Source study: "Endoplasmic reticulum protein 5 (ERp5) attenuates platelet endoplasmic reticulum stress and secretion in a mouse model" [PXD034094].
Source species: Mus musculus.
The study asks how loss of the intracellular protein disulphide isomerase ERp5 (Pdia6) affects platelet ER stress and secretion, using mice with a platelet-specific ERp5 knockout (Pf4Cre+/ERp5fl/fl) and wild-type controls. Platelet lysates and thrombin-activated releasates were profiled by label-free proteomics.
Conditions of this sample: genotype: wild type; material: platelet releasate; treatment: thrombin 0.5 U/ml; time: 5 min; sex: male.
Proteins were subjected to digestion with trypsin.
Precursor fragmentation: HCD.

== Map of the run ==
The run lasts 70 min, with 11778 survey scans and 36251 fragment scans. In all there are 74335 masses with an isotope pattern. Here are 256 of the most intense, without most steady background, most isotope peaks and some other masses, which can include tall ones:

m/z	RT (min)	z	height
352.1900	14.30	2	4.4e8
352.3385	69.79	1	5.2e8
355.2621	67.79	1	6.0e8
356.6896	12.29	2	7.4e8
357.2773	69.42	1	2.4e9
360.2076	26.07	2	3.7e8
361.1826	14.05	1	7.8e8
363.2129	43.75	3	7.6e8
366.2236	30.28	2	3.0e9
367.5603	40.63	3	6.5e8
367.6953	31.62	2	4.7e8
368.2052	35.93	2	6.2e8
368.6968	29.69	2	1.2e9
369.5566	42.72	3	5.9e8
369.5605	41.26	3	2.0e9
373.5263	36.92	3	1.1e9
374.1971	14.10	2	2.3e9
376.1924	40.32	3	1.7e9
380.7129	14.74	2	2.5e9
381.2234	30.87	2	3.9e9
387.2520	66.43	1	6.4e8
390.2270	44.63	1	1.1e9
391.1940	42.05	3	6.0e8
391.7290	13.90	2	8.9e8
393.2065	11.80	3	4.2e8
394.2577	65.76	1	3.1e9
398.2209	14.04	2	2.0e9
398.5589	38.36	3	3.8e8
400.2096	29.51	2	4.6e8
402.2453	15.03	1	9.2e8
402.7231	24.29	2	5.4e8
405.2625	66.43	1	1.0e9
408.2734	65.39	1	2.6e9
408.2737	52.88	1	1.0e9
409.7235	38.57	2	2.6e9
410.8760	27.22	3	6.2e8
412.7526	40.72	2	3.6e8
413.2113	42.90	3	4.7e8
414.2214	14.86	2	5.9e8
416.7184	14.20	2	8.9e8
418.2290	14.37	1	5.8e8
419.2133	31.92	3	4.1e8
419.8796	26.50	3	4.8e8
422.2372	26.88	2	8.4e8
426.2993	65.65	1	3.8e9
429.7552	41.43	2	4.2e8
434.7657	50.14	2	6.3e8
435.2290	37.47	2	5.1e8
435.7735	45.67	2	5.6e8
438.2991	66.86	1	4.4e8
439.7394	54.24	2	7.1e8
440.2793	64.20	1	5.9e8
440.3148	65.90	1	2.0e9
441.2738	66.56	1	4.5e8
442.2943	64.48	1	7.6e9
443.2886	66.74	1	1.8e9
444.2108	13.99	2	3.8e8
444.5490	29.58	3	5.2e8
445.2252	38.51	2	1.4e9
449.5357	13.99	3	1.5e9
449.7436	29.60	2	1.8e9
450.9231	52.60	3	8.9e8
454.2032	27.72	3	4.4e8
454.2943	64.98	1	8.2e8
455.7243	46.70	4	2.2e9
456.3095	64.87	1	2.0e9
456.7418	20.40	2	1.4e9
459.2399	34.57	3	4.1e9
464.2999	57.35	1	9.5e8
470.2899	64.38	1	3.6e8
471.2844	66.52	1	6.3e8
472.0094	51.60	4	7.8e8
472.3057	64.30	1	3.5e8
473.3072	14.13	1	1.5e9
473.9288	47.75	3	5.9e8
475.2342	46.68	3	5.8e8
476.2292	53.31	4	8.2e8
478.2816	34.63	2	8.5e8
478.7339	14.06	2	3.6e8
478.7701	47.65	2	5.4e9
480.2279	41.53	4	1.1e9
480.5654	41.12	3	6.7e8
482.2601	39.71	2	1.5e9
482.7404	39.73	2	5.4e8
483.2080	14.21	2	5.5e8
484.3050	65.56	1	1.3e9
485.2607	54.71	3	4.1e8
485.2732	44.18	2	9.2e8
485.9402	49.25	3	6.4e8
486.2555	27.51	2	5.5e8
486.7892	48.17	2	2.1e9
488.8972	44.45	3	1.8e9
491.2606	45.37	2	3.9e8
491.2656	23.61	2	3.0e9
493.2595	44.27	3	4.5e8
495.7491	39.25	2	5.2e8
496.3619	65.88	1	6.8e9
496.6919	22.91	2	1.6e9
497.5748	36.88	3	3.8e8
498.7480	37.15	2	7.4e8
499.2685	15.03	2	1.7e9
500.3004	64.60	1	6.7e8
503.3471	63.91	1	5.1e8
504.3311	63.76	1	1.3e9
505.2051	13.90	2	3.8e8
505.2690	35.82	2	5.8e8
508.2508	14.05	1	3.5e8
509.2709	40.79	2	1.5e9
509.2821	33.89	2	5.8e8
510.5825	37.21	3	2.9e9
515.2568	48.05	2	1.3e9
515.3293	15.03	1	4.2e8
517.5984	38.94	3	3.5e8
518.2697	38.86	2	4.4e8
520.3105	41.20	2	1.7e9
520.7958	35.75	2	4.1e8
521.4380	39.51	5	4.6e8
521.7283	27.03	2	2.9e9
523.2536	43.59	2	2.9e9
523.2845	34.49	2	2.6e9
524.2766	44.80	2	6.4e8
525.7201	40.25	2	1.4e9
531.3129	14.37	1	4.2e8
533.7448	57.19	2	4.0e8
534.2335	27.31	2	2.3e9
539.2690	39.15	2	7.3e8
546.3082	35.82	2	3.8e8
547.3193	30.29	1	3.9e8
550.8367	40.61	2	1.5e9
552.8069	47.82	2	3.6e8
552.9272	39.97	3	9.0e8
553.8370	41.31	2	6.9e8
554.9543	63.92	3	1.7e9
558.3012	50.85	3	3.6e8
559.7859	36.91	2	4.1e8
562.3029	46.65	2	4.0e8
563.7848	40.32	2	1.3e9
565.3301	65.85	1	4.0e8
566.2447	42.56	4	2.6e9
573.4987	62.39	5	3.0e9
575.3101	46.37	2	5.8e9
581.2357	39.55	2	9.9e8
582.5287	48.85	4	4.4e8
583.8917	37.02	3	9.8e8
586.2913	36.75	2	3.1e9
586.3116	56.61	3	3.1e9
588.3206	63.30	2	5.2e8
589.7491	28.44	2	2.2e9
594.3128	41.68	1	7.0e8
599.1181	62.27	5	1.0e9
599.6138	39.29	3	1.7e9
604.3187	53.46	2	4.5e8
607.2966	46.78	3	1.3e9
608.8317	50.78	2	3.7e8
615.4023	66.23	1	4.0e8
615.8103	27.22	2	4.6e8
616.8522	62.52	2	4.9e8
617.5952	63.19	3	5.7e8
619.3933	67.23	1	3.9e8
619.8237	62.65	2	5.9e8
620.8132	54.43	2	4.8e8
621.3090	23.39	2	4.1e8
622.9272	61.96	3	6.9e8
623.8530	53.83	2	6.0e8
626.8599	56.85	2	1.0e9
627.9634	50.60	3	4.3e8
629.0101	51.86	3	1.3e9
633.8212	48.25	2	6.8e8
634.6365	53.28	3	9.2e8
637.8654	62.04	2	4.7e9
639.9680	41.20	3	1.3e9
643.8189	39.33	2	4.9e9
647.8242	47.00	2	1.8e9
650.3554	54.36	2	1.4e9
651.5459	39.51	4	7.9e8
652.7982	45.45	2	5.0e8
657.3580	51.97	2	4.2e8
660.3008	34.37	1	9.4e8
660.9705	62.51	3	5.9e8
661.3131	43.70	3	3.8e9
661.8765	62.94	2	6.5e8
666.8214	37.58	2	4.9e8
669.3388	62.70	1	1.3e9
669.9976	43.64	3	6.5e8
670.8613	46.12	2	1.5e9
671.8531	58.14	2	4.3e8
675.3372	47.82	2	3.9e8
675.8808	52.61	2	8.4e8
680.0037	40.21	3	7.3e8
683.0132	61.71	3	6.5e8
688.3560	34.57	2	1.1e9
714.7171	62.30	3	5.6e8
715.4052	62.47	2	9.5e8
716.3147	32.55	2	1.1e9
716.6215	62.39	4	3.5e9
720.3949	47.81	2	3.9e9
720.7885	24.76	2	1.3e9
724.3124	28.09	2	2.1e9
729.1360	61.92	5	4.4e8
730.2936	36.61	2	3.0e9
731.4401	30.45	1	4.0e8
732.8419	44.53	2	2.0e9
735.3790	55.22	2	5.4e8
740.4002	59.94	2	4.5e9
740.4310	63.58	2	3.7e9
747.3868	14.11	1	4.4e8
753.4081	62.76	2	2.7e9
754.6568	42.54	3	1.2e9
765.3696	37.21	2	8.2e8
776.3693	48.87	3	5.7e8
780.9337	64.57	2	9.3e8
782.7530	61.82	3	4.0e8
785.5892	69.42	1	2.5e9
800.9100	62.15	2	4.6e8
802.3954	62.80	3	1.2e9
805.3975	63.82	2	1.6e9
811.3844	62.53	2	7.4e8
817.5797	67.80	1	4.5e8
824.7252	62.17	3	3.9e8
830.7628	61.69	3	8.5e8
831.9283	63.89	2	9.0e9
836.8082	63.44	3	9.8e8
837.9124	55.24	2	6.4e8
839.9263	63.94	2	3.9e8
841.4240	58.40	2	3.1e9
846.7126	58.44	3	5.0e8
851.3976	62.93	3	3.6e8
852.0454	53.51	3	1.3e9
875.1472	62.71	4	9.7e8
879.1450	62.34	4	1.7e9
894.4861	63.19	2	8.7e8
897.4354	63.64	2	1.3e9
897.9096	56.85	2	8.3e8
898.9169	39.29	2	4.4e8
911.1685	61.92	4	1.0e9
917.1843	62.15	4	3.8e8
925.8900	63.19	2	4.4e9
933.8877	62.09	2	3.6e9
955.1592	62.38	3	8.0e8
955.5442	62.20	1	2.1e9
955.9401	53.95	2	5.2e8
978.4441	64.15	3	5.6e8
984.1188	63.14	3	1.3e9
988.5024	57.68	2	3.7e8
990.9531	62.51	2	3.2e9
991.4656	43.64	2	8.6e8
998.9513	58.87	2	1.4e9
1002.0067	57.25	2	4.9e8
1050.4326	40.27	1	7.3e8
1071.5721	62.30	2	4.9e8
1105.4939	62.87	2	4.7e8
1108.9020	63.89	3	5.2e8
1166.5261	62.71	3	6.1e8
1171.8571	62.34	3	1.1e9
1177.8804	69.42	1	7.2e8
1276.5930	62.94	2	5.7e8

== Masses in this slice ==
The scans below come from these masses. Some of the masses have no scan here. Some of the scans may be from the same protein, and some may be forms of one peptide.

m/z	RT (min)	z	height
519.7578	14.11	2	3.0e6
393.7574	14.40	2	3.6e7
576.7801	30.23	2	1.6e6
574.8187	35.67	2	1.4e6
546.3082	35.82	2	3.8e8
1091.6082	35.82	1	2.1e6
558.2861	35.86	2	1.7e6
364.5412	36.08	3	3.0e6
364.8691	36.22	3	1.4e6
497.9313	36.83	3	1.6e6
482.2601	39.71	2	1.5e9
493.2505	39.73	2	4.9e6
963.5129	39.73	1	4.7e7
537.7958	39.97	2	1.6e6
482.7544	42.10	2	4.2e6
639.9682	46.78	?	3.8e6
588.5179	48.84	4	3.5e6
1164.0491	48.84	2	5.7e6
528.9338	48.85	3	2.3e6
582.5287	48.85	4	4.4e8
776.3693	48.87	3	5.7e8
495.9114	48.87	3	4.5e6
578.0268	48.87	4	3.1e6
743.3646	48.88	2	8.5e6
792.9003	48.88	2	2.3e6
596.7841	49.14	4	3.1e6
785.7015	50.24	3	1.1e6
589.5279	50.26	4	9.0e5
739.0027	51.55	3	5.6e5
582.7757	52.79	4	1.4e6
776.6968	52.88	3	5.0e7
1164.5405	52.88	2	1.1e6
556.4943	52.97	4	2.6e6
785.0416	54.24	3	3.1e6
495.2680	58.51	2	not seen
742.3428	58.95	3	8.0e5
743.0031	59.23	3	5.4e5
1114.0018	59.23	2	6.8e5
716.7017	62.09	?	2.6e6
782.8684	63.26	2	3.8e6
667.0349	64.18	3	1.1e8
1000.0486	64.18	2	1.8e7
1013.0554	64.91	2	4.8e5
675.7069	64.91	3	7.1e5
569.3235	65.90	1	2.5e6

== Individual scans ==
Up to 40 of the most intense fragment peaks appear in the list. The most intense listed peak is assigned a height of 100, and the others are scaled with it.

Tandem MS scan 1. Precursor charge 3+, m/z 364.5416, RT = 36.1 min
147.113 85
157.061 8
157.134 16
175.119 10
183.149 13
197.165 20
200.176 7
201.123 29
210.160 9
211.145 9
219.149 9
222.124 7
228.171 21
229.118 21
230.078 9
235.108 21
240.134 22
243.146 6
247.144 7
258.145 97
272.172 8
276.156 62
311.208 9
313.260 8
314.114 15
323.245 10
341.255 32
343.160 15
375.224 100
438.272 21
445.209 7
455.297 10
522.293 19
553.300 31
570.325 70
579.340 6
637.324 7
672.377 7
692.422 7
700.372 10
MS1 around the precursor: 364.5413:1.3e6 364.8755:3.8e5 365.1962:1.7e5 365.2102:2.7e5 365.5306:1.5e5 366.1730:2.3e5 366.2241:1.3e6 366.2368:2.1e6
Proposed sequence: KVINDFVEK
Match probability: 99%
Interpreted peaks: y1 (147.113) | a2 (200.176) | internal VE-CO (201.123) | b2-H2O (210.160) | b2-NH3 (211.145) | b4-H2O++ (219.149) | b2 (228.171) | internal VE (229.118) | internal ND (230.078) | internal FV (247.144) | y2-H2O (258.145) | y2 (276.156) | a3 (313.260) | b3-H2O (323.245) | b3 (341.255) | internal IND (343.160) | y3 (375.224) | b4-NH3 (438.272) | b4 (455.297) | y4 (522.293) | b5-NH3 (553.300) | b5 (570.325) | y5 (637.324) | b6-NH3 (700.372)

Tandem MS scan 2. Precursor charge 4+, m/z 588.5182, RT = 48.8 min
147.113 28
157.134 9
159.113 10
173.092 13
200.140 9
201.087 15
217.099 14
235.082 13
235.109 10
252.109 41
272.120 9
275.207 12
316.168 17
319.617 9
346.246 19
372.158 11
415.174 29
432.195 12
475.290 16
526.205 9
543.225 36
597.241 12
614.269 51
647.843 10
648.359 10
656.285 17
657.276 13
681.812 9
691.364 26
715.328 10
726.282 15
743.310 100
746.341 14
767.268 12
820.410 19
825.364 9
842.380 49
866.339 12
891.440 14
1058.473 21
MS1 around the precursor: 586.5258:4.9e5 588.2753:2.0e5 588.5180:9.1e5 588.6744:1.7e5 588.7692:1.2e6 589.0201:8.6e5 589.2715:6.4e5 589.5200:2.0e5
Proposed sequence: unassigned

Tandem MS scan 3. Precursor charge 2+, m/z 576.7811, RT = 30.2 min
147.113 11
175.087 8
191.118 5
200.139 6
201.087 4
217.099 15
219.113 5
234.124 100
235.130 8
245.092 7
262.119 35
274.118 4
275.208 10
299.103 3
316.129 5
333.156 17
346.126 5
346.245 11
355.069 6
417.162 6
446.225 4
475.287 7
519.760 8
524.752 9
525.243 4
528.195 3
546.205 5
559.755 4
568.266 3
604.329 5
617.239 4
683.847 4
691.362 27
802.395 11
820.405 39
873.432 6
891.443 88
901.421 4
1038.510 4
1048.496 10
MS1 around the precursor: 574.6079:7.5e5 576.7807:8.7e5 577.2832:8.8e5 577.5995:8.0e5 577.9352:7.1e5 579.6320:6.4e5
Proposed sequence: NFAESEEAKK
Match probability: 99%
Interpreted peaks: y1 (147.113) | internal FA-CO (191.118) | internal AK (200.139) | internal AE (201.087) | internal FA (219.113) | a2 (234.124) | b2-NH3 (245.092) | b2 (262.119) | y2 (275.208) | b3-NH3 (316.129) | b3 (333.156) | internal ESE (346.126) | y3 (346.245) | internal AESE (417.162) | y8++ (446.225) | y4 (475.287) | y9++ (519.760) | prec-NH3++ (568.266) | y5 (604.329) | y6 (691.362) | y7-H2O (802.395) | y7 (820.405) | y8-H2O (873.432) | y8 (891.443) | y9 (1038.510)

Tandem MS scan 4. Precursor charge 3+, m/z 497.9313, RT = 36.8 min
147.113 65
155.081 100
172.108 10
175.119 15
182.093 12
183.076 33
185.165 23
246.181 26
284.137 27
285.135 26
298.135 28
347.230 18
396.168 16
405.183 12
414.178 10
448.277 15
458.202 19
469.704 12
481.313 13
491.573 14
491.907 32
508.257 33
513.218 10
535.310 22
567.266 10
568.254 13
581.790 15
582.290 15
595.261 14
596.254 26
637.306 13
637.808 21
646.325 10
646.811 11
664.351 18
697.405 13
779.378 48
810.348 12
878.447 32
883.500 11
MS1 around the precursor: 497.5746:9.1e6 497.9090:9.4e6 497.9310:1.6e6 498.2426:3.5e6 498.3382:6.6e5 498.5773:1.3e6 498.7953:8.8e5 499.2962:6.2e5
Proposed sequence: no reliable match

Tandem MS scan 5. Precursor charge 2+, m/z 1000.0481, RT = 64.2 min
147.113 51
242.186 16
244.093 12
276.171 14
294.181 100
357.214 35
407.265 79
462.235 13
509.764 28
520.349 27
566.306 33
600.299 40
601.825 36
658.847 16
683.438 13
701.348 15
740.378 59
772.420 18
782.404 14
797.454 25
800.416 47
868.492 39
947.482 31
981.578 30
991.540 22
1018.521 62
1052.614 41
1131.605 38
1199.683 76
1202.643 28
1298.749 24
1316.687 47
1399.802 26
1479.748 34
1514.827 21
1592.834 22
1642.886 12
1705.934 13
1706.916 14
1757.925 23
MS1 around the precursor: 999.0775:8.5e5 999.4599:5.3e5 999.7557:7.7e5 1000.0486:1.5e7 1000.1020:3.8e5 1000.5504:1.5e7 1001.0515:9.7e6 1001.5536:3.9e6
Proposed sequence: KLDQDTVFALANYILFK
Match probability: 99%
Interpreted peaks: y1 (147.113) | b2 (242.186) | internal DQ (244.093) | y2-H2O (276.171) | y2 (294.181) | b3 (357.214) | y3 (407.265) | internal LANY (462.235) | b9++ (509.764) | y4 (520.349) | b10++ (566.306) | b5 (600.299) | b11++ (601.825) | b12++ (658.847) | b6 (701.348) | b13++ (740.378) | a7 (772.420) | b7-H2O (782.404) | y6 (797.454) | b7 (800.416) | y7 (868.492) | b8 (947.482) | y8 (981.578) | prec-NH3++ (991.540) | b9 (1018.521) | y9 (1052.614) | b10 (1131.605) | y10 (1199.683) | b11 (1202.643) | y11 (1298.749) | b12 (1316.687) | y12 (1399.802) | b13 (1479.748) | y13 (1514.827) | b14 (1592.834) | y14 (1642.886) | y15 (1757.925)

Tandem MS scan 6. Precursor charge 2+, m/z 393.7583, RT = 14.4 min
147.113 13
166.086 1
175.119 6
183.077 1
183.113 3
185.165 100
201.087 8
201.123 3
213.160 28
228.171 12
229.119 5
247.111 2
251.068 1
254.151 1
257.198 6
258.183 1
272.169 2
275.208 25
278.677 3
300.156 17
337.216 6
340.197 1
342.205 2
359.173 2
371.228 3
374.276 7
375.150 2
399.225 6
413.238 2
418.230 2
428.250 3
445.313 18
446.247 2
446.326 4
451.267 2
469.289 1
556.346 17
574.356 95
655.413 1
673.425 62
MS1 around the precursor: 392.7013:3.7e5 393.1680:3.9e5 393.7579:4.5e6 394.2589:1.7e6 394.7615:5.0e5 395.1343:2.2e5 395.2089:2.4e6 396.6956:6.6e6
Proposed sequence: IVEAVKK
Match probability: 99%
Interpreted peaks: y1 (147.113) | internal EA-H2O (183.077) | a2 (185.165) | internal EA (201.087) | internal VE-CO (201.123) | b2 (213.160) | internal VK (228.171) | internal VE (229.119) | y2-H2O (257.198) | y2-NH3 (258.183) | y2 (275.208) | y5-H2O++ (278.677) | internal VEA (300.156) | y6++ (337.216) | b3 (342.205) | y3 (374.276) | internal VEAV (399.225) | b4 (413.238) | internal EAVK (428.250) | y4 (445.313) | y5-H2O (556.346) | y5 (574.356) | y6-H2O (655.413) | y6 (673.425)

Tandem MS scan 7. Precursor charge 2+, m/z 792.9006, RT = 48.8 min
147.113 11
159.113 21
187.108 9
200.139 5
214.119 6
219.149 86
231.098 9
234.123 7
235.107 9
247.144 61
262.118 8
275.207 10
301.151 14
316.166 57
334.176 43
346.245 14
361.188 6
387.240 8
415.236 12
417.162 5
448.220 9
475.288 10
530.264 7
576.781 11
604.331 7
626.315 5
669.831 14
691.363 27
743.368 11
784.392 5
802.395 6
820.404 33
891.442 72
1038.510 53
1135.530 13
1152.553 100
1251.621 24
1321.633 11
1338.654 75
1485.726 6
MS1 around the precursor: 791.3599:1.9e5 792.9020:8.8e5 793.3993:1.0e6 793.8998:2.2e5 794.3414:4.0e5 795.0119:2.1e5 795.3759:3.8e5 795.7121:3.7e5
Relative to scan 3, this peptide measures about 432.24 Da heavier. Shared peaks include scan 3's y2, y3, y4, y5, y6, y7, y8 and y9.
Proposed sequence: VFSVNFAESEEAKK
Match probability: 99%
Interpreted peaks: y1 (147.113) | internal SV-CO (159.113) | internal SV (187.108) | internal AK (200.139) | internal VN (214.119) | a2 (219.149) | internal NF-CO (234.123) | internal FS (235.107) | b2 (247.144) | internal NF (262.118) | y2 (275.207) | internal SVN (301.151) | b3-H2O (316.166) | b3 (334.176) | y3 (346.245) | internal VNF (361.188) | b4-H2O (415.236) | internal AESE (417.162) | internal FSVN (448.220) | y4 (475.288) | b5-NH3 (530.264) | y10++ (576.781) | y5 (604.331) | y11++ (626.315) | y12++ (669.831) | y6 (691.363) | y13++ (743.368) | prec-NH3++ (784.392) | y7-H2O (802.395) | y7 (820.404) | y8 (891.442) | y9 (1038.510) | y10-NH3 (1135.530) | y10 (1152.553) | y11 (1251.621) | y12-NH3 (1321.633) | y12 (1338.654) | y13 (1485.726)

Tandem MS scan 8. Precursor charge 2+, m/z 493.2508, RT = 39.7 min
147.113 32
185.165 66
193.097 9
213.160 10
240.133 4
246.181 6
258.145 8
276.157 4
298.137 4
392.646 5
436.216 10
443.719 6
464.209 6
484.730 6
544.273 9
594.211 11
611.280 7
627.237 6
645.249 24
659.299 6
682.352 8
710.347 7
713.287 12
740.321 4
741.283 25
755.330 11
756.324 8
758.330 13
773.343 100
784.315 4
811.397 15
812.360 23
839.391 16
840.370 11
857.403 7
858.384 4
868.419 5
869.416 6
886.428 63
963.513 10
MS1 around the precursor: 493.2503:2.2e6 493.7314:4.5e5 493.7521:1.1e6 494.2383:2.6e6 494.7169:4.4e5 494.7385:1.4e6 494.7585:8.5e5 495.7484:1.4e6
Against scan 1, this peptide measures about 106.12 Da lighter. The peaks in common include scan 1's y1 and y2. Shifted by that mass: scan 1's b5 to 464.209 (b4 here).
Proposed sequence: VINDFVEK, carrying a sodium ion in place of a proton (+21.982 Da) at an undetermined site
Match probability: 90%
Interpreted peaks: y1 (147.113) | a2 (185.165) | b2 (213.160) | y2-H2O (258.145) | y2 (276.157) | a4 (436.216) | y7++ (443.719) | b4 (464.209) | b5 (611.280) | y5 (659.299) | a6 (682.352) | b6 (710.347) | y6-H2O (755.330) | y6-NH3 (756.324) | y6 (773.343) | a7 (811.397) | b7 (839.391) | y7-H2O (868.419) | y7 (886.428)

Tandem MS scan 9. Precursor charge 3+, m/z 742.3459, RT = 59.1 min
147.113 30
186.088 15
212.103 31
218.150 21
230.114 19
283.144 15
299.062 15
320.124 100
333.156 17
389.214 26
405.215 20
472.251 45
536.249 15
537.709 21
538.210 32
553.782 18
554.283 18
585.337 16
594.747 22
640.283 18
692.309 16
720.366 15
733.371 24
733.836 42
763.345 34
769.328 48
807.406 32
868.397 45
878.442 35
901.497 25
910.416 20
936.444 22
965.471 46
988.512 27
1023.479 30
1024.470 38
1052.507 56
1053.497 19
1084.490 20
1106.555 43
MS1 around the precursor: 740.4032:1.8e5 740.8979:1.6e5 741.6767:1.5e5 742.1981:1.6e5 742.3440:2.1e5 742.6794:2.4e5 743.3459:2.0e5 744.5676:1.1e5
Proposed sequence: (+26)-NHYQAEVFSVNFAESEEAK
Match probability: 75%
Close rivals: anything else, 25%
Interpreted peaks: y1 (147.113) | y2 (218.150) | internal NFA (333.156) | b5 (640.283) | y6 (692.309) | y7 (763.345) | b6 (769.328) | b7 (868.397) | y8 (910.416) | b9-H2O (1084.490)

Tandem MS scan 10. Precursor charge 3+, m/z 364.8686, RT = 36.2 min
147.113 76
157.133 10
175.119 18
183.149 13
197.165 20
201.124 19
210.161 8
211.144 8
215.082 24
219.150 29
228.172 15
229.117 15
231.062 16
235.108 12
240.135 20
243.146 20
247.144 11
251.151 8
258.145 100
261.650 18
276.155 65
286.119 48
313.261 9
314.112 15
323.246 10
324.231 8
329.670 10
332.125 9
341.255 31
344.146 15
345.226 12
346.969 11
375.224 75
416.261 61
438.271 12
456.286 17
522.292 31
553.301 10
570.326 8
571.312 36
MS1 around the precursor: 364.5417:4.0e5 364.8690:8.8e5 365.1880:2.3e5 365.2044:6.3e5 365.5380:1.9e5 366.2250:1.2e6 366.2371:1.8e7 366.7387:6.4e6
Relative to scan 1, this peptide measures about 0.98 Da heavier. The peaks in common include scan 1's b2, b3, y1, y2, y3 and y4. Moved by the same mass: scan 1's b4 to 456.286, b5 to 571.312.
Proposed sequence: KVIN(deam)DFVEK
Match probability: 98%
Interpreted peaks: y1 (147.113) | internal IN(deam)-CO (201.124) | b2-H2O (210.161) | b2-NH3 (211.144) | internal FV-CO (219.150) | b2 (228.172) | internal IN(deam) (229.117) | internal N(deam)D (231.062) | internal FV (247.144) | y2-H2O (258.145) | y4++ (261.650) | y2 (276.155) | a3 (313.261) | b3-H2O (323.246) | b3-NH3 (324.231) | b3 (341.255) | internal IN(deam)D (344.146) | y3 (375.224) | b4-H2O (438.271) | b4 (456.286) | y4 (522.292) | b5-H2O (553.301) | b5 (571.312)

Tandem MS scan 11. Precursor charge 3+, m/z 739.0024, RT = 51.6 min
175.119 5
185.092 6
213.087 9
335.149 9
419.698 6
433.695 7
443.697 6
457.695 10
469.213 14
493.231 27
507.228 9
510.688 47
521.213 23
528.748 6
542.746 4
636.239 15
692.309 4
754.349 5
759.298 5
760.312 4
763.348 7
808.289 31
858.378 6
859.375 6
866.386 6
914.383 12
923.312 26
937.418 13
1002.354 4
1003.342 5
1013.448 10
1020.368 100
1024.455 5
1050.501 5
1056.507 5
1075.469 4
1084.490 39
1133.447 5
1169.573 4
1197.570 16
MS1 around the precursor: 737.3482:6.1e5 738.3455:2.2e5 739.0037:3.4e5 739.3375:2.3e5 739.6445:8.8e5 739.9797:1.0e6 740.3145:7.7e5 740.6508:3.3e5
Proposed sequence: NH(ox)YQAEVFSVNFAESEEAK
Match probability: 35%
Close rivals: anything else, 65%
Interpreted peaks: y6 (692.309) | b6 (759.298) | y7 (763.348) | b7 (858.378) | b7 iso1 (859.375) | y9 (1024.455)

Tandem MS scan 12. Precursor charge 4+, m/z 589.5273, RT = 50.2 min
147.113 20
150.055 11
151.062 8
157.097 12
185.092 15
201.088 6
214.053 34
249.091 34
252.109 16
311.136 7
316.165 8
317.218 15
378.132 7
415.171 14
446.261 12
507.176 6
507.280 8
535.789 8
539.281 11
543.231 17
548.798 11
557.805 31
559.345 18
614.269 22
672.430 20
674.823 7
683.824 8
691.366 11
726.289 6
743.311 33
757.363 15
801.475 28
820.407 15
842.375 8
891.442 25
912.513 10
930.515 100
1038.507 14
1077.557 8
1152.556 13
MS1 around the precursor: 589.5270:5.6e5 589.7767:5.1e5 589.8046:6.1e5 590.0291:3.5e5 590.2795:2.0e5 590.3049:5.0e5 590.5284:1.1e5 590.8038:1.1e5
Relative to scan 7, the neutral mass is about 770.29 Da heavier. Shared peaks include scan 7's y1, y6, y7, y8, y9 and y10.
Proposed sequence: NHYQAEVFS(fo)VNFAESEEAKK
Match probability: 85%
Close rivals: anything else, 15%
Interpreted peaks: y1 (147.113) | b2 (252.109) | b3 (415.171) | b4 (543.231) | b5 (614.269) | y12-H2O++ (674.823) | y12++ (683.824) | y6 (691.366) | b6-NH3 (726.289) | b6 (743.311) | y13++ (757.363) | y7 (820.407) | b7 (842.375) | y8 (891.442) | y9 (1038.507) | y10 (1152.556)

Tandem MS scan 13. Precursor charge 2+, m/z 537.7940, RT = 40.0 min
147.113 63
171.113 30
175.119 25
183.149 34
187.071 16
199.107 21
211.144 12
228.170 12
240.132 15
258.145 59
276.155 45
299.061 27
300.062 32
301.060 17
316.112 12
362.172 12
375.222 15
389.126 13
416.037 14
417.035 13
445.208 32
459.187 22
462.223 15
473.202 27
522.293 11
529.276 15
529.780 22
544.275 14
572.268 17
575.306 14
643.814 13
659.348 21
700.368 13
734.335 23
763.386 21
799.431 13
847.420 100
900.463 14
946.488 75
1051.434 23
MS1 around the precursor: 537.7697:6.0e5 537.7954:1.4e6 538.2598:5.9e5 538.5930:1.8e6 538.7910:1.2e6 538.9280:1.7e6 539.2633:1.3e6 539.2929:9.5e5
Against scan 1, this peptide measures about 17.03 Da lighter. The peaks in common include that scan's b2, y1, y2, y3 and y4.
Proposed sequence: KVIN(-nh3)DFVEK
Match probability: 75%
Close rivals: anything else, 25%
Interpreted peaks: y1 (147.113) | b2-NH3 (211.144) | b2 (228.170) | y2-H2O (258.145) | y2 (276.155) | internal DFV (362.172) | y3 (375.222) | internal N(-nh3)DFV (459.187) | internal IN(-nh3)DF (473.202) | y4 (522.293) | prec-NH3++ (529.276) | b6 (700.368) | y6 (734.335) | b7 (799.431) | y7 (847.420) | y8 (946.488)

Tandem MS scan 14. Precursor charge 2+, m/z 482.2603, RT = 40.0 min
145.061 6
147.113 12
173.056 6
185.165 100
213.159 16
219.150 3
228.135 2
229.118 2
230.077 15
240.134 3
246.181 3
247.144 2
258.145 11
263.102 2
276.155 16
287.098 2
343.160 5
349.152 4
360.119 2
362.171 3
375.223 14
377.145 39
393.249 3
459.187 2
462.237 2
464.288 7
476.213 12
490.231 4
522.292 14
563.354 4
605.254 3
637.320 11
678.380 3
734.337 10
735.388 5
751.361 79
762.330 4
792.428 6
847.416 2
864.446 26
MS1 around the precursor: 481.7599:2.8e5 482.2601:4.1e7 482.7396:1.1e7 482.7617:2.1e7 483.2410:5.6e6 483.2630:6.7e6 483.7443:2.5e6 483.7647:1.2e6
Against scan 8, the neutral mass is about 21.98 Da lighter. Recurring here: scan 8's b2, y1 and y2. Moved by the same mass: that scan's y5 to 637.320, y6 to 751.361, y7 to 864.446.
Proposed sequence: VINDFVEK
Match probability: 99%
Interpreted peaks: y1 (147.113) | a2 (185.165) | b2 (213.159) | internal FV-CO (219.150) | internal IN (228.135) | internal VE (229.118) | internal FV (247.144) | y2-H2O (258.145) | internal DF (263.102) | y2 (276.155) | internal IND (343.160) | internal DFV (362.171) | y3 (375.223) | internal NDF (377.145) | internal NDFV (476.213) | internal INDF (490.231) | y4 (522.292) | y5 (637.320) | y6-NH3 (734.337) | y6 (751.361) | y7-NH3 (847.416) | y7 (864.446)
Probable co-eluting peptide: DGGGDVAFVK/2 at m/z 482.74, with b2 (173.056) | b3 (230.077) | y2 (246.181) | b4 (287.098) | y3 (393.249) | y4 (464.288) | y5 (563.354) | y6 (678.380) | y8 (792.428)

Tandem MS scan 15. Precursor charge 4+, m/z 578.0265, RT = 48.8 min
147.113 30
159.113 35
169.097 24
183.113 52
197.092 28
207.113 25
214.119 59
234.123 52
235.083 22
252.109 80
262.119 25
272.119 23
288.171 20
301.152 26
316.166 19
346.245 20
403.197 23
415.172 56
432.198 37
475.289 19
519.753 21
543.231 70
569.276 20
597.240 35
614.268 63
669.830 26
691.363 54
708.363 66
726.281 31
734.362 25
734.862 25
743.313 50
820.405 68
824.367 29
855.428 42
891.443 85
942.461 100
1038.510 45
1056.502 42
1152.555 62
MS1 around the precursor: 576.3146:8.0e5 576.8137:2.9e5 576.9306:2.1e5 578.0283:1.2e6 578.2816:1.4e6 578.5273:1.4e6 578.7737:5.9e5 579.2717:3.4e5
Against scan 12, this peptide measures about 46.00 Da lighter. Shared peaks include that scan's b5, b6, y1, y6, y7, y8, y9 and y10. Shifted by that mass, divided by the ion's charge: scan 12's y13++ to 734.362.
Proposed sequence: NHYQAEVFS(-h2o)VNFAESEEAKK
Match probability: 55%
Close rivals: anything else, 45%
Interpreted peaks: y1 (147.113) | internal S(-h2o)V (169.097) | internal VN (214.119) | internal NF-CO (234.123) | b2-NH3 (235.083) | b2 (252.109) | internal NF (262.119) | b4++ (272.119) | internal VFS(-h2o) (316.166) | y3 (346.245) | b3 (415.172) | y4 (475.289) | y9++ (519.753) | b4 (543.231) | b5-NH3 (597.240) | b5 (614.268) | y6 (691.363) | b6-NH3 (726.281) | y13++ (734.362) | y13++ iso1 (734.862) | b6 (743.313) | y7 (820.405) | b7-H2O (824.367) | y8 (891.443) | y9 (1038.510) | y10 (1152.555)

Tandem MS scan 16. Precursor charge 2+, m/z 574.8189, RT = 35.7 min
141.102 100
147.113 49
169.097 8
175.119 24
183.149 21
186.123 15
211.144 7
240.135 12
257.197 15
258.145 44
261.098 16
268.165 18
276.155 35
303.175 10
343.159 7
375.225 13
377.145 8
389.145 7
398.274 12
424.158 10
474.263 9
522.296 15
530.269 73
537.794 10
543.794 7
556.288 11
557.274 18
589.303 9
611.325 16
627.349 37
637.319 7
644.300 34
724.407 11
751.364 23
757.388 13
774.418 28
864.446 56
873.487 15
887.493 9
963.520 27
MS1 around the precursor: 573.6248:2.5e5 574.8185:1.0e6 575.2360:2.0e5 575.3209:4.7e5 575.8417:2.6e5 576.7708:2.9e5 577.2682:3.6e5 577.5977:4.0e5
Compared with scan 1, this peptide measures about 57.02 Da heavier. Shared peaks include that scan's y1, y2, y3, y4 and y5. Moved by the same mass: that scan's b3 to 398.274, b5 to 627.349.
Proposed sequence: (cam)-KVINDFVEK
Match probability: 65%
Close rivals: K(cam)VINDFVEK, 25%
Same sequence; the site is what is uncertain.
Interpreted peaks for the leading candidate: y1 (147.113) | b1 (186.123) | a2 (257.197) | y2-H2O (258.145) | b2-NH3 (268.165) | y2 (276.155) | internal IND (343.159) | y3 (375.225) | internal NDF (377.145) | b3 (398.274) | y4 (522.296) | b5 (627.349) | y5 (637.319) | y6 (751.364) | b6-NH3 (757.388) | b6 (774.418) | y7 (864.446) | b7 (873.487) | y8 (963.520)

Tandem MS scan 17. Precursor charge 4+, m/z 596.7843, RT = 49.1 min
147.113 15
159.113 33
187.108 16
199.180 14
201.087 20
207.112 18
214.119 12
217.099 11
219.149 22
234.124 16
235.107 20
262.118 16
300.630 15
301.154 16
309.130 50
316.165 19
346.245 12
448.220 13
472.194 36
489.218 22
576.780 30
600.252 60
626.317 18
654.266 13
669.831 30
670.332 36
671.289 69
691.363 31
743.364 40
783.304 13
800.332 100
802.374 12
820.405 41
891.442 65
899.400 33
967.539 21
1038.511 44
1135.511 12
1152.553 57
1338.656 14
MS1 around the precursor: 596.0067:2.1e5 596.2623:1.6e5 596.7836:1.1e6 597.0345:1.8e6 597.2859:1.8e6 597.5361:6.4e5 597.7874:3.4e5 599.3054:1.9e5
Proposed sequence: NH(cam)YQAEVFSVNFAESEEAKK
Match probability: 45%
Close rivals: (cam)-NHYQAEVFSVNFAESEEAKK, 30%; anything else, 25%
Same sequence; the site is what is uncertain.
Interpreted peaks for the leading candidate: y1 (147.113) | internal SV-CO (159.113) | internal SV (187.108) | internal AE (201.087) | internal FS-CO (207.112) | internal VN (214.119) | internal FS-H2O (217.099) | internal NF-CO (234.124) | internal FS (235.107) | internal NF (262.118) | b4++ (300.630) | b2 (309.130) | y3 (346.245) | internal FSVN (448.220) | b3 (472.194) | y10++ (576.780) | b4 (600.252) | y11++ (626.317) | b5-NH3 (654.266) | y12++ (669.831) | y12++ iso1 (670.332) | b5 (671.289) | y6 (691.363) | y13++ (743.364) | b6-NH3 (783.304) | b6 (800.332) | y7 (820.405) | y8 (891.442) | b7 (899.400) | y9 (1038.511) | y10 (1152.553) | y12 (1338.656)

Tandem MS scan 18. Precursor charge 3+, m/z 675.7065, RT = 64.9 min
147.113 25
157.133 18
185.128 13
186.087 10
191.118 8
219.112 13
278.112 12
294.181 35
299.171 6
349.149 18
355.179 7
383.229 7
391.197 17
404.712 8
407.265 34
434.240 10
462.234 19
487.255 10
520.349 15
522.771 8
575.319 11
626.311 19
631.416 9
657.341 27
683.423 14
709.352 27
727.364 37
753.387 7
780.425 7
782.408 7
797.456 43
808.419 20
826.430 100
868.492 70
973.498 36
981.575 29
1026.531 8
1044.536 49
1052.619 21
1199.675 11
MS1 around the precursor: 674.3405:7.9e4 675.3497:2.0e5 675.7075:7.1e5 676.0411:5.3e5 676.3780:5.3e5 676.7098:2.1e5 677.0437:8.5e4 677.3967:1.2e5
Against scan 5, the neutral mass is about 26.02 Da heavier. Recurring here: scan 5's y2, y3, y4, y6, y7, y8, y9 and y10. Moved by the same mass: that scan's b3 to 383.229, b5 to 626.311, b6 to 727.364, b7 to 826.430, b8 to 973.498.
Proposed sequence: (+26)-KLDQDTVFALANYILFK
Match probability: 85%
Close rivals: anything else, 15%
Interpreted peaks: y1 (147.113) | internal AL-CO (157.133) | internal AL (185.128) | internal AN (186.087) | internal FA-CO (191.118) | internal FA (219.112) | internal NY (278.112) | y2 (294.181) | internal LAN (299.171) | internal ANY (349.149) | b6-H2O++ (355.179) | b3 (383.229) | internal NYI (391.197) | b7-H2O++ (404.712) | y3 (407.265) | internal LANY (462.234) | b8++ (487.255) | y4 (520.349) | b9++ (522.771) | b5 (626.311) | b6-H2O (709.352) | b6 (727.364) | b13++ (753.387) | y6-NH3 (780.425) | y6 (797.456) | b7-H2O (808.419) | b7 (826.430) | y7 (868.492) | b8 (973.498) | y8 (981.575) | b9-H2O (1026.531) | b9 (1044.536) | y9 (1052.619) | y10 (1199.675)

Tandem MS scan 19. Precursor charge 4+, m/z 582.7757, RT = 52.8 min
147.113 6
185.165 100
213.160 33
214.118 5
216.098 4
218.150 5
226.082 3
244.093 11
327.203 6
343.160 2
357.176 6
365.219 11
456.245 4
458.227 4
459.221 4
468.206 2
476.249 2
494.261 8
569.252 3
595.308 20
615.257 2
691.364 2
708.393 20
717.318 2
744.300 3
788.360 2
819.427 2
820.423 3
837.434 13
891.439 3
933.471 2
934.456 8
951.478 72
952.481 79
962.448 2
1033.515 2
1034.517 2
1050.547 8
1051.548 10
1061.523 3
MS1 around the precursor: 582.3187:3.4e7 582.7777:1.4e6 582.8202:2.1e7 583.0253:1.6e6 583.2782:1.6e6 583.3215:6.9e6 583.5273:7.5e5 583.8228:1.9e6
Proposed sequence: N(deam)HYQAEVFSVNFAESEEAKK
Match probability: 30%
Close rivals: NHYQ(deam)AEVFSVNFAESEEAKK, 20%; anything else, 50%
Same sequence; the site is what is uncertain.
Interpreted peaks for the leading candidate: y1 (147.113) | b5 (615.257) | y6 (691.364) | b6 (744.300) | y8 (891.439)

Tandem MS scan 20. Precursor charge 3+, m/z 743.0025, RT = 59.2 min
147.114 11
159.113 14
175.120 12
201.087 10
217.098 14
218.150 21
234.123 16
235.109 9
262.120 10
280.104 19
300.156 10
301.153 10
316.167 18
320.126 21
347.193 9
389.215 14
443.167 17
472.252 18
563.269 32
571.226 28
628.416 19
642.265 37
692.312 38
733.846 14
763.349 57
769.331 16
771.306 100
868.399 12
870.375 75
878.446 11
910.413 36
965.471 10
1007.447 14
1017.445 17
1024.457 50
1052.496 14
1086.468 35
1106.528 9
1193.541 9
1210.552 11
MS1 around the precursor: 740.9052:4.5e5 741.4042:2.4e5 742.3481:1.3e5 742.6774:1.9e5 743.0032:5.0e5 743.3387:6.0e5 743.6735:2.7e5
Against scan 12, the neutral mass is about 128.09 Da lighter. The peaks in common include scan 12's y1. Shifted by that mass: scan 12's y6 to 563.269 (y5 here), y7 to 692.312 (y6 here), y8 to 763.349 (y7 here), y9 to 910.413 (y8 here), y10 to 1024.457 (y9 here).
Proposed sequence: (fo)-NHYQAEVFSVNFAESEEAK
Match probability: 85%
Close rivals: anything else, 15%
Interpreted peaks: y1 (147.114) | internal AE (201.087) | internal FS-H2O (217.098) | y2 (218.150) | internal NF-CO (234.123) | internal FS (235.109) | internal NF (262.120) | b2 (280.104) | internal AEV (300.156) | internal SVN (301.153) | y3 (347.193) | b3 (443.167) | y5 (563.269) | b4 (571.226) | b5 (642.265) | y6 (692.312) | y7 (763.349) | b6 (771.306) | b7 (870.375) | y8 (910.413) | b8 (1017.445) | y9 (1024.457) | b9-H2O (1086.468) | y11-NH3 (1193.541) | y11 (1210.552)

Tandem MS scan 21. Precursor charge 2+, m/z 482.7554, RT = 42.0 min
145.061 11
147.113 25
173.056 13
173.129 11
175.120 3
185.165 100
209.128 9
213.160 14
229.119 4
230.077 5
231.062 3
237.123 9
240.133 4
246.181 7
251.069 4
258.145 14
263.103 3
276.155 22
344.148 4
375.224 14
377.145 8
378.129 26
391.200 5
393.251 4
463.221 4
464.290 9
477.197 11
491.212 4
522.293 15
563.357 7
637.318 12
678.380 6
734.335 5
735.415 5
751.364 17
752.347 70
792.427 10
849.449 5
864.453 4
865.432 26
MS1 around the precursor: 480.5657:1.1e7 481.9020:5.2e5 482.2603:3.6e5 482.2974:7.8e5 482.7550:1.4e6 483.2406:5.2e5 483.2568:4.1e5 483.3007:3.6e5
Relative to scan 14, the neutral mass is about 0.99 Da heavier. The peaks in common include scan 14's b2, y1, y2, y3, y4 and y5. Moved by the same mass: scan 14's y6 to 752.347, y7 to 865.432.
Proposed sequence: VIN(deam)DFVEK
Match probability: 90%
Interpreted peaks: y1 (147.113) | a2 (185.165) | b2 (213.160) | internal IN(deam) (229.119) | internal N(deam)D (231.062) | y2-H2O (258.145) | internal DF (263.103) | y2 (276.155) | internal IN(deam)D (344.148) | y3 (375.224) | internal N(deam)DF (378.129) | internal N(deam)DFV (477.197) | internal IN(deam)DF (491.212) | y4 (522.293) | y5 (637.318) | y6-H2O (734.335) | y6 (752.347) | y7 (865.432)

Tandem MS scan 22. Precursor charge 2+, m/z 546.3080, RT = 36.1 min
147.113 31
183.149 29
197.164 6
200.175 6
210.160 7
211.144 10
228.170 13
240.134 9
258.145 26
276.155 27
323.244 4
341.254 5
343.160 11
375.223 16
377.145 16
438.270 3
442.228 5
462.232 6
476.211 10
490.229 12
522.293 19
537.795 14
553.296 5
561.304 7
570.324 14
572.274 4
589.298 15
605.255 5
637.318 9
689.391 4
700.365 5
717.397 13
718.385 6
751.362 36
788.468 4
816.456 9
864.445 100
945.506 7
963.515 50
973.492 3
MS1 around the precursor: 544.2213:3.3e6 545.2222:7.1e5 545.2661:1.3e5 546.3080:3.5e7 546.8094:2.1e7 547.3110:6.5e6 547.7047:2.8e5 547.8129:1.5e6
The same neutral mass as scan 1, in a different charge state and at about the same time. The peaks in common include that scan's b2, b3, b5, y1, y2, y3, y4 and y5.
Proposed sequence: KVINDFVEK
Match probability: 99%
Interpreted peaks: y1 (147.113) | a2 (200.175) | b2-H2O (210.160) | b2-NH3 (211.144) | b2 (228.170) | y2-H2O (258.145) | y2 (276.155) | b3-H2O (323.244) | b3 (341.254) | internal IND (343.160) | y3 (375.223) | internal NDF (377.145) | b4-NH3 (438.270) | internal VIND (442.228) | internal NDFV (476.211) | internal INDF (490.229) | y4 (522.293) | prec-NH3++ (537.795) | b5-NH3 (553.296) | b5 (570.324) | y5 (637.318) | b6-NH3 (700.365) | b6 (717.397) | y6 (751.362) | a7 (788.468) | b7 (816.456) | y7 (864.445) | b8 (945.506) | y8 (963.515)

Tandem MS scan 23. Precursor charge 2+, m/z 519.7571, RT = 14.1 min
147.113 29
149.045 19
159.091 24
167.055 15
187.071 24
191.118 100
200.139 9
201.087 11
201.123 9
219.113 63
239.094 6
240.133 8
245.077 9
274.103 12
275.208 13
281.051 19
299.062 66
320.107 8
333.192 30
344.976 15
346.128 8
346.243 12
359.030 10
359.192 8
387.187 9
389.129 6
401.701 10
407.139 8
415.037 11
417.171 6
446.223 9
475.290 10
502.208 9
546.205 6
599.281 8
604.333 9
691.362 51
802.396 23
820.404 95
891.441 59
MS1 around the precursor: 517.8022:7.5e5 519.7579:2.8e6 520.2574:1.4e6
Compared with scan 3, the neutral mass is about 114.05 Da lighter. Shared peaks include scan 3's y2, y3, y4, y5, y6, y7, y8 and y8++. Shifted by that mass: that scan's b3 to 219.113 (b2 here).
Proposed sequence: FAESEEAKK
Match probability: 99%
Interpreted peaks: y1 (147.113) | a2 (191.118) | internal AK (200.139) | internal AE (201.087) | b2 (219.113) | y2 (275.208) | y3 (346.243) | y7-H2O++ (401.701) | y8++ (446.223) | y4 (475.290) | y5 (604.333) | y6 (691.362) | y7-H2O (802.396) | y7 (820.404) | y8 (891.441)

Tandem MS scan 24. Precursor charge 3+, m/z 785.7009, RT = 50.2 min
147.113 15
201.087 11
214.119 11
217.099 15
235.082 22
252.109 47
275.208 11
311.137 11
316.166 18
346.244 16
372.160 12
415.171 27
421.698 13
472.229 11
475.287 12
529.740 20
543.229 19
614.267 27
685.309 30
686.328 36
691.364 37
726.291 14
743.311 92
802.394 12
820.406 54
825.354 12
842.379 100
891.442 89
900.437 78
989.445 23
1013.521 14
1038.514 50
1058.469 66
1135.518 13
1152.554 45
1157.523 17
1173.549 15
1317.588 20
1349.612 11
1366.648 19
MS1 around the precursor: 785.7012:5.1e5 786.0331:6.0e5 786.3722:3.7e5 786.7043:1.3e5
The same neutral mass as scan 12, at another charge and at about the same time. Shared peaks include scan 12's b6, b7, y1, y6, y7, y8, y9 and y10.
Proposed sequence: NHYQAEVFS(fo)VNFAESEEAKK
Match probability: 80%
Close rivals: anything else, 20%
Interpreted peaks: y1 (147.113) | internal AE (201.087) | internal VN (214.119) | b2-NH3 (235.082) | b2 (252.109) | y2 (275.208) | y3 (346.244) | b6++ (372.160) | b3 (415.171) | b7++ (421.698) | y4 (475.287) | b4 (543.229) | b5 (614.267) | y6 (691.364) | b6-NH3 (726.291) | b6 (743.311) | y7-H2O (802.394) | y7 (820.406) | b7-NH3 (825.354) | b7 (842.379) | y8 (891.442) | b8 (989.445) | y9 (1038.514) | y10-NH3 (1135.518) | y10 (1152.554) | b11 (1317.588) | y12-NH3 (1349.612) | y12 (1366.648)

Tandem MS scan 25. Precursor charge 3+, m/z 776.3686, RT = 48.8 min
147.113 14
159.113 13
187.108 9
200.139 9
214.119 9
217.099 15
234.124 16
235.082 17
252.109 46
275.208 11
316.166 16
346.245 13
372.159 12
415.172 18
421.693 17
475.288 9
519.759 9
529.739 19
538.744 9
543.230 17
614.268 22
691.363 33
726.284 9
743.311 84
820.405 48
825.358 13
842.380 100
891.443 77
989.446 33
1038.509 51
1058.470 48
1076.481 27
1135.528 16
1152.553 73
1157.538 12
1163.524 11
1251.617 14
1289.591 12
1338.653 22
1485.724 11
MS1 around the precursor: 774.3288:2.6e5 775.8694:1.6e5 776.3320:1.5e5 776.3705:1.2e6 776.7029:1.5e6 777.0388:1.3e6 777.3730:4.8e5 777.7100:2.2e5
Against scan 12, the neutral mass is about 28.00 Da lighter. The peaks in common include that scan's b6, b7, y1, y6, y7, y8, y9 and y10.
Proposed sequence: NHYQAEVFSVNFAESEEAKK
Match probability: 98%
Interpreted peaks: y1 (147.113) | internal SV-CO (159.113) | internal SV (187.108) | internal AK (200.139) | internal VN (214.119) | b2-NH3 (235.082) | b2 (252.109) | y2 (275.208) | y3 (346.245) | b6++ (372.159) | b3 (415.172) | b7++ (421.693) | y4 (475.288) | y9++ (519.759) | b9-H2O++ (529.739) | b9++ (538.744) | b4 (543.230) | b5 (614.268) | y6 (691.363) | b6-NH3 (726.284) | b6 (743.311) | y7 (820.405) | b7-NH3 (825.358) | b7 (842.380) | y8 (891.443) | b8 (989.446) | y9 (1038.509) | b9-H2O (1058.470) | b9 (1076.481) | y10-NH3 (1135.528) | y10 (1152.553) | b10-H2O (1157.538) | y11 (1251.617) | b11 (1289.591) | y12 (1338.653) | y13 (1485.724)

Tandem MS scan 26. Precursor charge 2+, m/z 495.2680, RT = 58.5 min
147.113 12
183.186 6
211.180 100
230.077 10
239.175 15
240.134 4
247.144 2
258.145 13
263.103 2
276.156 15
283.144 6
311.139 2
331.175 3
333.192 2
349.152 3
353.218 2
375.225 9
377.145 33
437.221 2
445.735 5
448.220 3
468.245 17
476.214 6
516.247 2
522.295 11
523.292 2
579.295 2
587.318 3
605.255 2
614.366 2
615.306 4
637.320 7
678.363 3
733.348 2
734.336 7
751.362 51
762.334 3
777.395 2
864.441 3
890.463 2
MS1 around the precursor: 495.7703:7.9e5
Against scan 14, this peptide measures about 26.02 Da heavier. Recurring here: scan 14's y1, y2, y3, y4, y5, y6 and y7. Moved by the same mass: that scan's b2 to 239.175.
Proposed sequence: (+26)-VINDFVEK
Match probability: 55%
Close rivals: anything else, 45%
Interpreted peaks: y1 (147.113) | a2 (211.180) | internal ND (230.077) | b2 (239.175) | internal FV (247.144) | y2-H2O (258.145) | internal DF (263.103) | y2 (276.156) | b3 (353.218) | y3 (375.225) | internal NDF (377.145) | b4 (468.245) | internal NDFV (476.214) | y4 (522.295) | y5 (637.320) | y6-H2O (733.348) | y6-NH3 (734.336) | y6 (751.362) | y7 (864.441)

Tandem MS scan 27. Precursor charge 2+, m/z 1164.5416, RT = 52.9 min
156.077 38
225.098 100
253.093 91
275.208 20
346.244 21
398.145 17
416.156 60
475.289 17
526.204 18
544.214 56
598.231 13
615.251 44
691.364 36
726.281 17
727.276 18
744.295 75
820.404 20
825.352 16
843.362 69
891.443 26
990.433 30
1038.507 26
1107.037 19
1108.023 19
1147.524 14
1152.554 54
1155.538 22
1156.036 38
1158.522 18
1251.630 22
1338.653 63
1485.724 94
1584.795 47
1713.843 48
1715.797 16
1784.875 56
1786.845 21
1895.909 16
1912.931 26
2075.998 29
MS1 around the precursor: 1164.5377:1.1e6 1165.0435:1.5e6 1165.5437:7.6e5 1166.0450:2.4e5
Relative to scan 25, the neutral mass is about 0.98 Da heavier. Shared peaks include that scan's y6, y7, y8, y9, y10, y11, y12 and y13. Moved by the same mass: scan 25's b2 to 253.093, b3 to 416.156, b4 to 544.214, b5 to 615.251, b6 to 744.295.
Proposed sequence: N(deam)HYQAEVFSVNFAESEEAKK
Match probability: 99%
Interpreted peaks: a2 (225.098) | b2 (253.093) | y2 (275.208) | y3 (346.244) | b3-H2O (398.145) | b3 (416.156) | y4 (475.289) | b4-H2O (526.204) | b4 (544.214) | b5-NH3 (598.231) | b5 (615.251) | y6 (691.364) | b6-H2O (726.281) | b6-NH3 (727.276) | b6 (744.295) | y7 (820.404) | b7-H2O (825.352) | b7 (843.362) | y8 (891.443) | b8 (990.433) | y9 (1038.507) | y19++ (1107.037) | y10 (1152.554) | prec-H2O++ (1155.538) | prec-NH3++ (1156.036) | b10-H2O (1158.522) | y11 (1251.630) | y12 (1338.653) | y13 (1485.724) | y14 (1584.795) | y15 (1713.843) | y16 (1784.875) | y17-NH3 (1895.909) | y17 (1912.931) | y18 (2075.998)

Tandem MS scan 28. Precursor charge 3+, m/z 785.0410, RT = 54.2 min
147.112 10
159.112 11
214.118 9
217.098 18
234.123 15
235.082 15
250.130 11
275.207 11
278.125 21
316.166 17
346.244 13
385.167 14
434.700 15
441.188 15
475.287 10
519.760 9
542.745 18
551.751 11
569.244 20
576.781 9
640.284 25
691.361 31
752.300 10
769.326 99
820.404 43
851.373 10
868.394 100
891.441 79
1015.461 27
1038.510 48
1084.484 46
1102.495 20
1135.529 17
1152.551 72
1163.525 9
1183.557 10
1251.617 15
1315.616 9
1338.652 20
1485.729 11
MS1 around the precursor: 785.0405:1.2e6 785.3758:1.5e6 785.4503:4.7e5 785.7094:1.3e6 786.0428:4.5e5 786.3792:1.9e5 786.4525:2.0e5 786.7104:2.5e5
Compared with scan 25, this peptide measures about 26.02 Da heavier. The peaks in common include that scan's y7, y8, y9, y9++, y10, y11, y12 and y13. Moved by the same mass: that scan's b2 to 278.125, b3 to 441.188, b4 to 569.244, b5 to 640.284, b6 to 769.326.
Proposed sequence: (+26)-NHYQAEVFSVNFAESEEAKK
Match probability: 90%
Interpreted peaks: y1 (147.112) | internal VN (214.118) | a2 (250.130) | y2 (275.207) | b2 (278.125) | y3 (346.244) | b6++ (385.167) | b7++ (434.700) | b3 (441.188) | y4 (475.287) | y9++ (519.760) | b9-H2O++ (542.745) | b9++ (551.751) | b4 (569.244) | y10++ (576.781) | b5 (640.284) | y6 (691.361) | b6-NH3 (752.300) | b6 (769.326) | y7 (820.404) | b7-NH3 (851.373) | b7 (868.394) | y8 (891.441) | b8 (1015.461) | y9 (1038.510) | b9-H2O (1084.484) | b9 (1102.495) | y10-NH3 (1135.529) | y10 (1152.551) | b10-H2O (1183.557) | y11 (1251.617) | b11 (1315.616) | y12 (1338.652) | y13 (1485.729)

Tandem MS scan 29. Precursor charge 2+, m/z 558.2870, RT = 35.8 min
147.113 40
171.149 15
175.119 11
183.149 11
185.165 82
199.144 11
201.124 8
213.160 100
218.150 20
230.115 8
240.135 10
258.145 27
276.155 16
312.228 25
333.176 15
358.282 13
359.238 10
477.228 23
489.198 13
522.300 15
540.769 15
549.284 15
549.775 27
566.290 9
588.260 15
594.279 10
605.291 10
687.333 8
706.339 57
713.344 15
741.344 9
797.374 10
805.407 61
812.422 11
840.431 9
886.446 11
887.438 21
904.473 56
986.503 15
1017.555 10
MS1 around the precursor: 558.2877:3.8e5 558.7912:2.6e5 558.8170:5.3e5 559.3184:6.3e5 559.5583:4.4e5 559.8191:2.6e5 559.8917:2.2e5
Proposed sequence: no reliable match

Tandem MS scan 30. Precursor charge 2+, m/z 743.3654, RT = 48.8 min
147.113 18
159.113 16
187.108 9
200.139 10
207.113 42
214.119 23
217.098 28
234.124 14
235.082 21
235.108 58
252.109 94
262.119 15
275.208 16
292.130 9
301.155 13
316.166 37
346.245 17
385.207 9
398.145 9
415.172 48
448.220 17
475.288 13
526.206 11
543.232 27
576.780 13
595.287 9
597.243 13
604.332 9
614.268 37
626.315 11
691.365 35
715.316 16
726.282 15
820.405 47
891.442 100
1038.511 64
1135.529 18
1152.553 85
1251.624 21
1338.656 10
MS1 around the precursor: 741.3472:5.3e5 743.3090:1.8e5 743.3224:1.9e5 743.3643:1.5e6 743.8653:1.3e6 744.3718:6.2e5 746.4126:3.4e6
Relative to scan 7, this peptide measures about 99.07 Da lighter. The two peak together, so the shorter may have broken off the longer in the ion source. The peaks in common include scan 7's y7, y8, y9, y10, y10++, y11, y11++ and y12. Moved by the same mass: that scan's b3 to 235.108 (b2 here).
Proposed sequence: FSVNFAESEEAKK
Match probability: 99%
Interpreted peaks: y1 (147.113) | internal SV-CO (159.113) | internal SV (187.108) | internal AK (200.139) | a2 (207.113) | internal VN (214.119) | b2-H2O (217.098) | internal NF-CO (234.124) | b2 (235.108) | internal NF (262.119) | y2 (275.208) | b3-H2O (316.166) | y3 (346.245) | b4 (448.220) | y4 (475.288) | y10++ (576.780) | b5 (595.287) | y5 (604.332) | y11++ (626.315) | y6 (691.365) | y7 (820.405) | y8 (891.442) | y9 (1038.511) | y10-NH3 (1135.529) | y10 (1152.553) | y11 (1251.624) | y12 (1338.656)

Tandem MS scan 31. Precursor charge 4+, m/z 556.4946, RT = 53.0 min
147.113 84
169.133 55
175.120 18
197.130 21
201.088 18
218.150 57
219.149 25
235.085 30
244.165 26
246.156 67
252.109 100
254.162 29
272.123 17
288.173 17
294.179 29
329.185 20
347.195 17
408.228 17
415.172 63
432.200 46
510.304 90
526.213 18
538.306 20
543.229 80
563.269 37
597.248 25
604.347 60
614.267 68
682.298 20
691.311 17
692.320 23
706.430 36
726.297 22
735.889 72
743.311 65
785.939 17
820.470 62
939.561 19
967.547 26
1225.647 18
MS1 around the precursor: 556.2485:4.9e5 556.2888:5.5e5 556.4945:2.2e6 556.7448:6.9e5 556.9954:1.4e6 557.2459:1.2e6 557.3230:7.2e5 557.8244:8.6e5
Relative to scan 20, this peptide measures about 4.04 Da lighter. Recurring here: scan 20's y1, y2, y3 and y5.
Proposed sequence: NHYQAEVFSVNFAESEEAK with an aluminium ion in place of three protons (+23.958 Da); the site is not settled
Match probability: 90%
Interpreted peaks: y1 (147.113) | internal AE (201.088) | y2 (218.150) | b2-NH3 (235.085) | b2 (252.109) | b4++ (272.123) | y3-H2O (329.185) | y3 (347.195) | b3 (415.172) | b4-NH3 (526.213) | b4 (543.229) | y5 (563.269) | b5-NH3 (597.248) | b5 (614.267) | y12-H2O++ (682.298) | b6 (743.311)

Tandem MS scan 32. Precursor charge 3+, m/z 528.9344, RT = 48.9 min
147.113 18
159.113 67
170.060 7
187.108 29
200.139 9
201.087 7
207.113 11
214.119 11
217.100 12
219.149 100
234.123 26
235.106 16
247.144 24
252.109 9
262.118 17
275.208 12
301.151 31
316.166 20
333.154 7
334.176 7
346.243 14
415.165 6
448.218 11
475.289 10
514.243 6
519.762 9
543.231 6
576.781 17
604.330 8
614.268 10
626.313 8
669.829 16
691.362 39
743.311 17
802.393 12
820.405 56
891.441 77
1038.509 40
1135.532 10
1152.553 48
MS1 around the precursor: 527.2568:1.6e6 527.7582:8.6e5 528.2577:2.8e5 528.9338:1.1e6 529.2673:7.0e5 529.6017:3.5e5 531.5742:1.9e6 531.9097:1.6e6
The same neutral mass as scan 7, in a different charge state and at about the same time. Recurring here: scan 7's y6, y7, y8, y9, y10, y10++, y11++ and y12++.
Proposed sequence: VFSVNFAESEEAKK
Match probability: 99%
Interpreted peaks: y1 (147.113) | internal SV-CO (159.113) | internal SV (187.108) | internal AK (200.139) | internal AE (201.087) | internal FS-CO (207.113) | internal VN (214.119) | a2 (219.149) | internal NF-CO (234.123) | internal FS (235.106) | b2 (247.144) | internal NF (262.118) | y2 (275.208) | internal SVN (301.151) | b3-H2O (316.166) | internal NFA (333.154) | b3 (334.176) | y3 (346.243) | internal FSVN (448.218) | y4 (475.289) | y9++ (519.762) | y10++ (576.781) | y5 (604.330) | y11++ (626.313) | y12++ (669.829) | y6 (691.362) | y7-H2O (802.393) | y7 (820.405) | y8 (891.441) | y9 (1038.509) | y10-NH3 (1135.532) | y10 (1152.553)

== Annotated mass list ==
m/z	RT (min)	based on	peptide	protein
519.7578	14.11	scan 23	FAESEEAKK	Serpina1d (or a close relative)
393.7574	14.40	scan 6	IVEAVKK	Serpina1d (or a close relative)
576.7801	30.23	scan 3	NFAESEEAKK	Serpina1d (or a close relative)
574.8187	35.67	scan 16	(cam)-KVINDFVEK (site uncertain)	Serpina1d (or a close relative)
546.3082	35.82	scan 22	KVINDFVEK	Serpina1d (or a close relative)
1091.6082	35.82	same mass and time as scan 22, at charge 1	KVINDFVEK	Serpina1d (or a close relative)
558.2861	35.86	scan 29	unknown	-
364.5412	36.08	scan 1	KVINDFVEK	Serpina1d (or a close relative)
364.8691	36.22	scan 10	KVIN(deam)DFVEK	Serpina1d (or a close relative)
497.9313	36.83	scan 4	unknown	-
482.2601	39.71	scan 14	VINDFVEK	Serpina1d (or a close relative)
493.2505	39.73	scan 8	VINDFVEK and a sodium ion in place of a proton (+21.982 Da), position not fixed by the fragments	Serpina1d (or a close relative)
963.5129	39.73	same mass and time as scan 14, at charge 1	VINDFVEK	Serpina1d (or a close relative)
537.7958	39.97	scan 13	KVIN(-nh3)DFVEK (uncertain)	Serpina1d (or a close relative), if the peptide is right
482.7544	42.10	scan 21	VIN(deam)DFVEK	Serpina1d (or a close relative)
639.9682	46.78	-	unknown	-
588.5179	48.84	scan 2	unknown	-
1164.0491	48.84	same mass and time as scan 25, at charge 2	NHYQAEVFSVNFAESEEAKK	Serpina1d (or a close relative)
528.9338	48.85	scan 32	VFSVNFAESEEAKK	Serpina1d (or a close relative)
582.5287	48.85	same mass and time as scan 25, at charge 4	NHYQAEVFSVNFAESEEAKK	Serpina1d (or a close relative)
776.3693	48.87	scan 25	NHYQAEVFSVNFAESEEAKK	Serpina1d (or a close relative)
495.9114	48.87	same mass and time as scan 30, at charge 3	FSVNFAESEEAKK	Serpina1d (or a close relative)
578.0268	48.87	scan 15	NHYQAEVFS(-h2o)VNFAESEEAKK (uncertain)	Serpina1d (or a close relative), if the peptide is right
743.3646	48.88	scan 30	FSVNFAESEEAKK	Serpina1d (or a close relative)
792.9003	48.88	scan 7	VFSVNFAESEEAKK	Serpina1d (or a close relative)
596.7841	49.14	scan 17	NH(cam)YQAEVFSVNFAESEEAKK (only a guess)	Serpina1d (or a close relative), if the peptide is right
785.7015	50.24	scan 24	NHYQAEVFS(fo)VNFAESEEAKK (uncertain)	Serpina1d (or a close relative), if the peptide is right
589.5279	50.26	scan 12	NHYQAEVFS(fo)VNFAESEEAKK	Serpina1d (or a close relative)
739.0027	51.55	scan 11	NH(ox)YQAEVFSVNFAESEEAK (only a guess)	Serpina1d (or a close relative), if the peptide is right
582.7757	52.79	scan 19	N(deam)HYQAEVFSVNFAESEEAKK (only a guess)	Serpina1d (or a close relative), if the peptide is right
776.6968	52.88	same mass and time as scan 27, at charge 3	N(deam)HYQAEVFSVNFAESEEAKK	Serpina1d (or a close relative)
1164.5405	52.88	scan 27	N(deam)HYQAEVFSVNFAESEEAKK	Serpina1d (or a close relative)
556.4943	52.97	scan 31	NHYQAEVFSVNFAESEEAK and an aluminium ion in place of three protons (+23.958 Da), position not fixed by the fragments	Serpina1d (or a close relative)
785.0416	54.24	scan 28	(+26)-NHYQAEVFSVNFAESEEAKK	Serpina1d (or a close relative)
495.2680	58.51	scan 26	(+26)-VINDFVEK (uncertain)	Serpina1d (or a close relative), if the peptide is right
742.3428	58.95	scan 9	(+26)-NHYQAEVFSVNFAESEEAK (uncertain)	Serpina1d (or a close relative), if the peptide is right
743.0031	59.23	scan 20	(fo)-NHYQAEVFSVNFAESEEAK	Serpina1d (or a close relative)
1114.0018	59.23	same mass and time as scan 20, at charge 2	(fo)-NHYQAEVFSVNFAESEEAK	Serpina1d (or a close relative)
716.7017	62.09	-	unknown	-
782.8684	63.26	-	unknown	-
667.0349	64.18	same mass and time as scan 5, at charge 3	KLDQDTVFALANYILFK	Serpina1d (or a close relative)
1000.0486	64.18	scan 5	KLDQDTVFALANYILFK	Serpina1d (or a close relative)
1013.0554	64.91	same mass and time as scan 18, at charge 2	(+26)-KLDQDTVFALANYILFK	Serpina1d (or a close relative)
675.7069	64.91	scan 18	(+26)-KLDQDTVFALANYILFK	Serpina1d (or a close relative)
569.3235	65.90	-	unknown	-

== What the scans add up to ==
- Scans 1, 3, 5, 6, 7, 8, 10, 12, 14, 16, 18, 20, 21, 22, 23, 25, 27, 28, 30, 31 and 32: 10 peptides of Alpha-1-antitrypsin 1-4 (Serpina1d, Q00897). These scans cover residues 154-181 and 187-209 of its 413 residues. Each could also come from a close relative. Scans 9, 11, 13, 15, 17, 19, 24 and 26 may belong here too.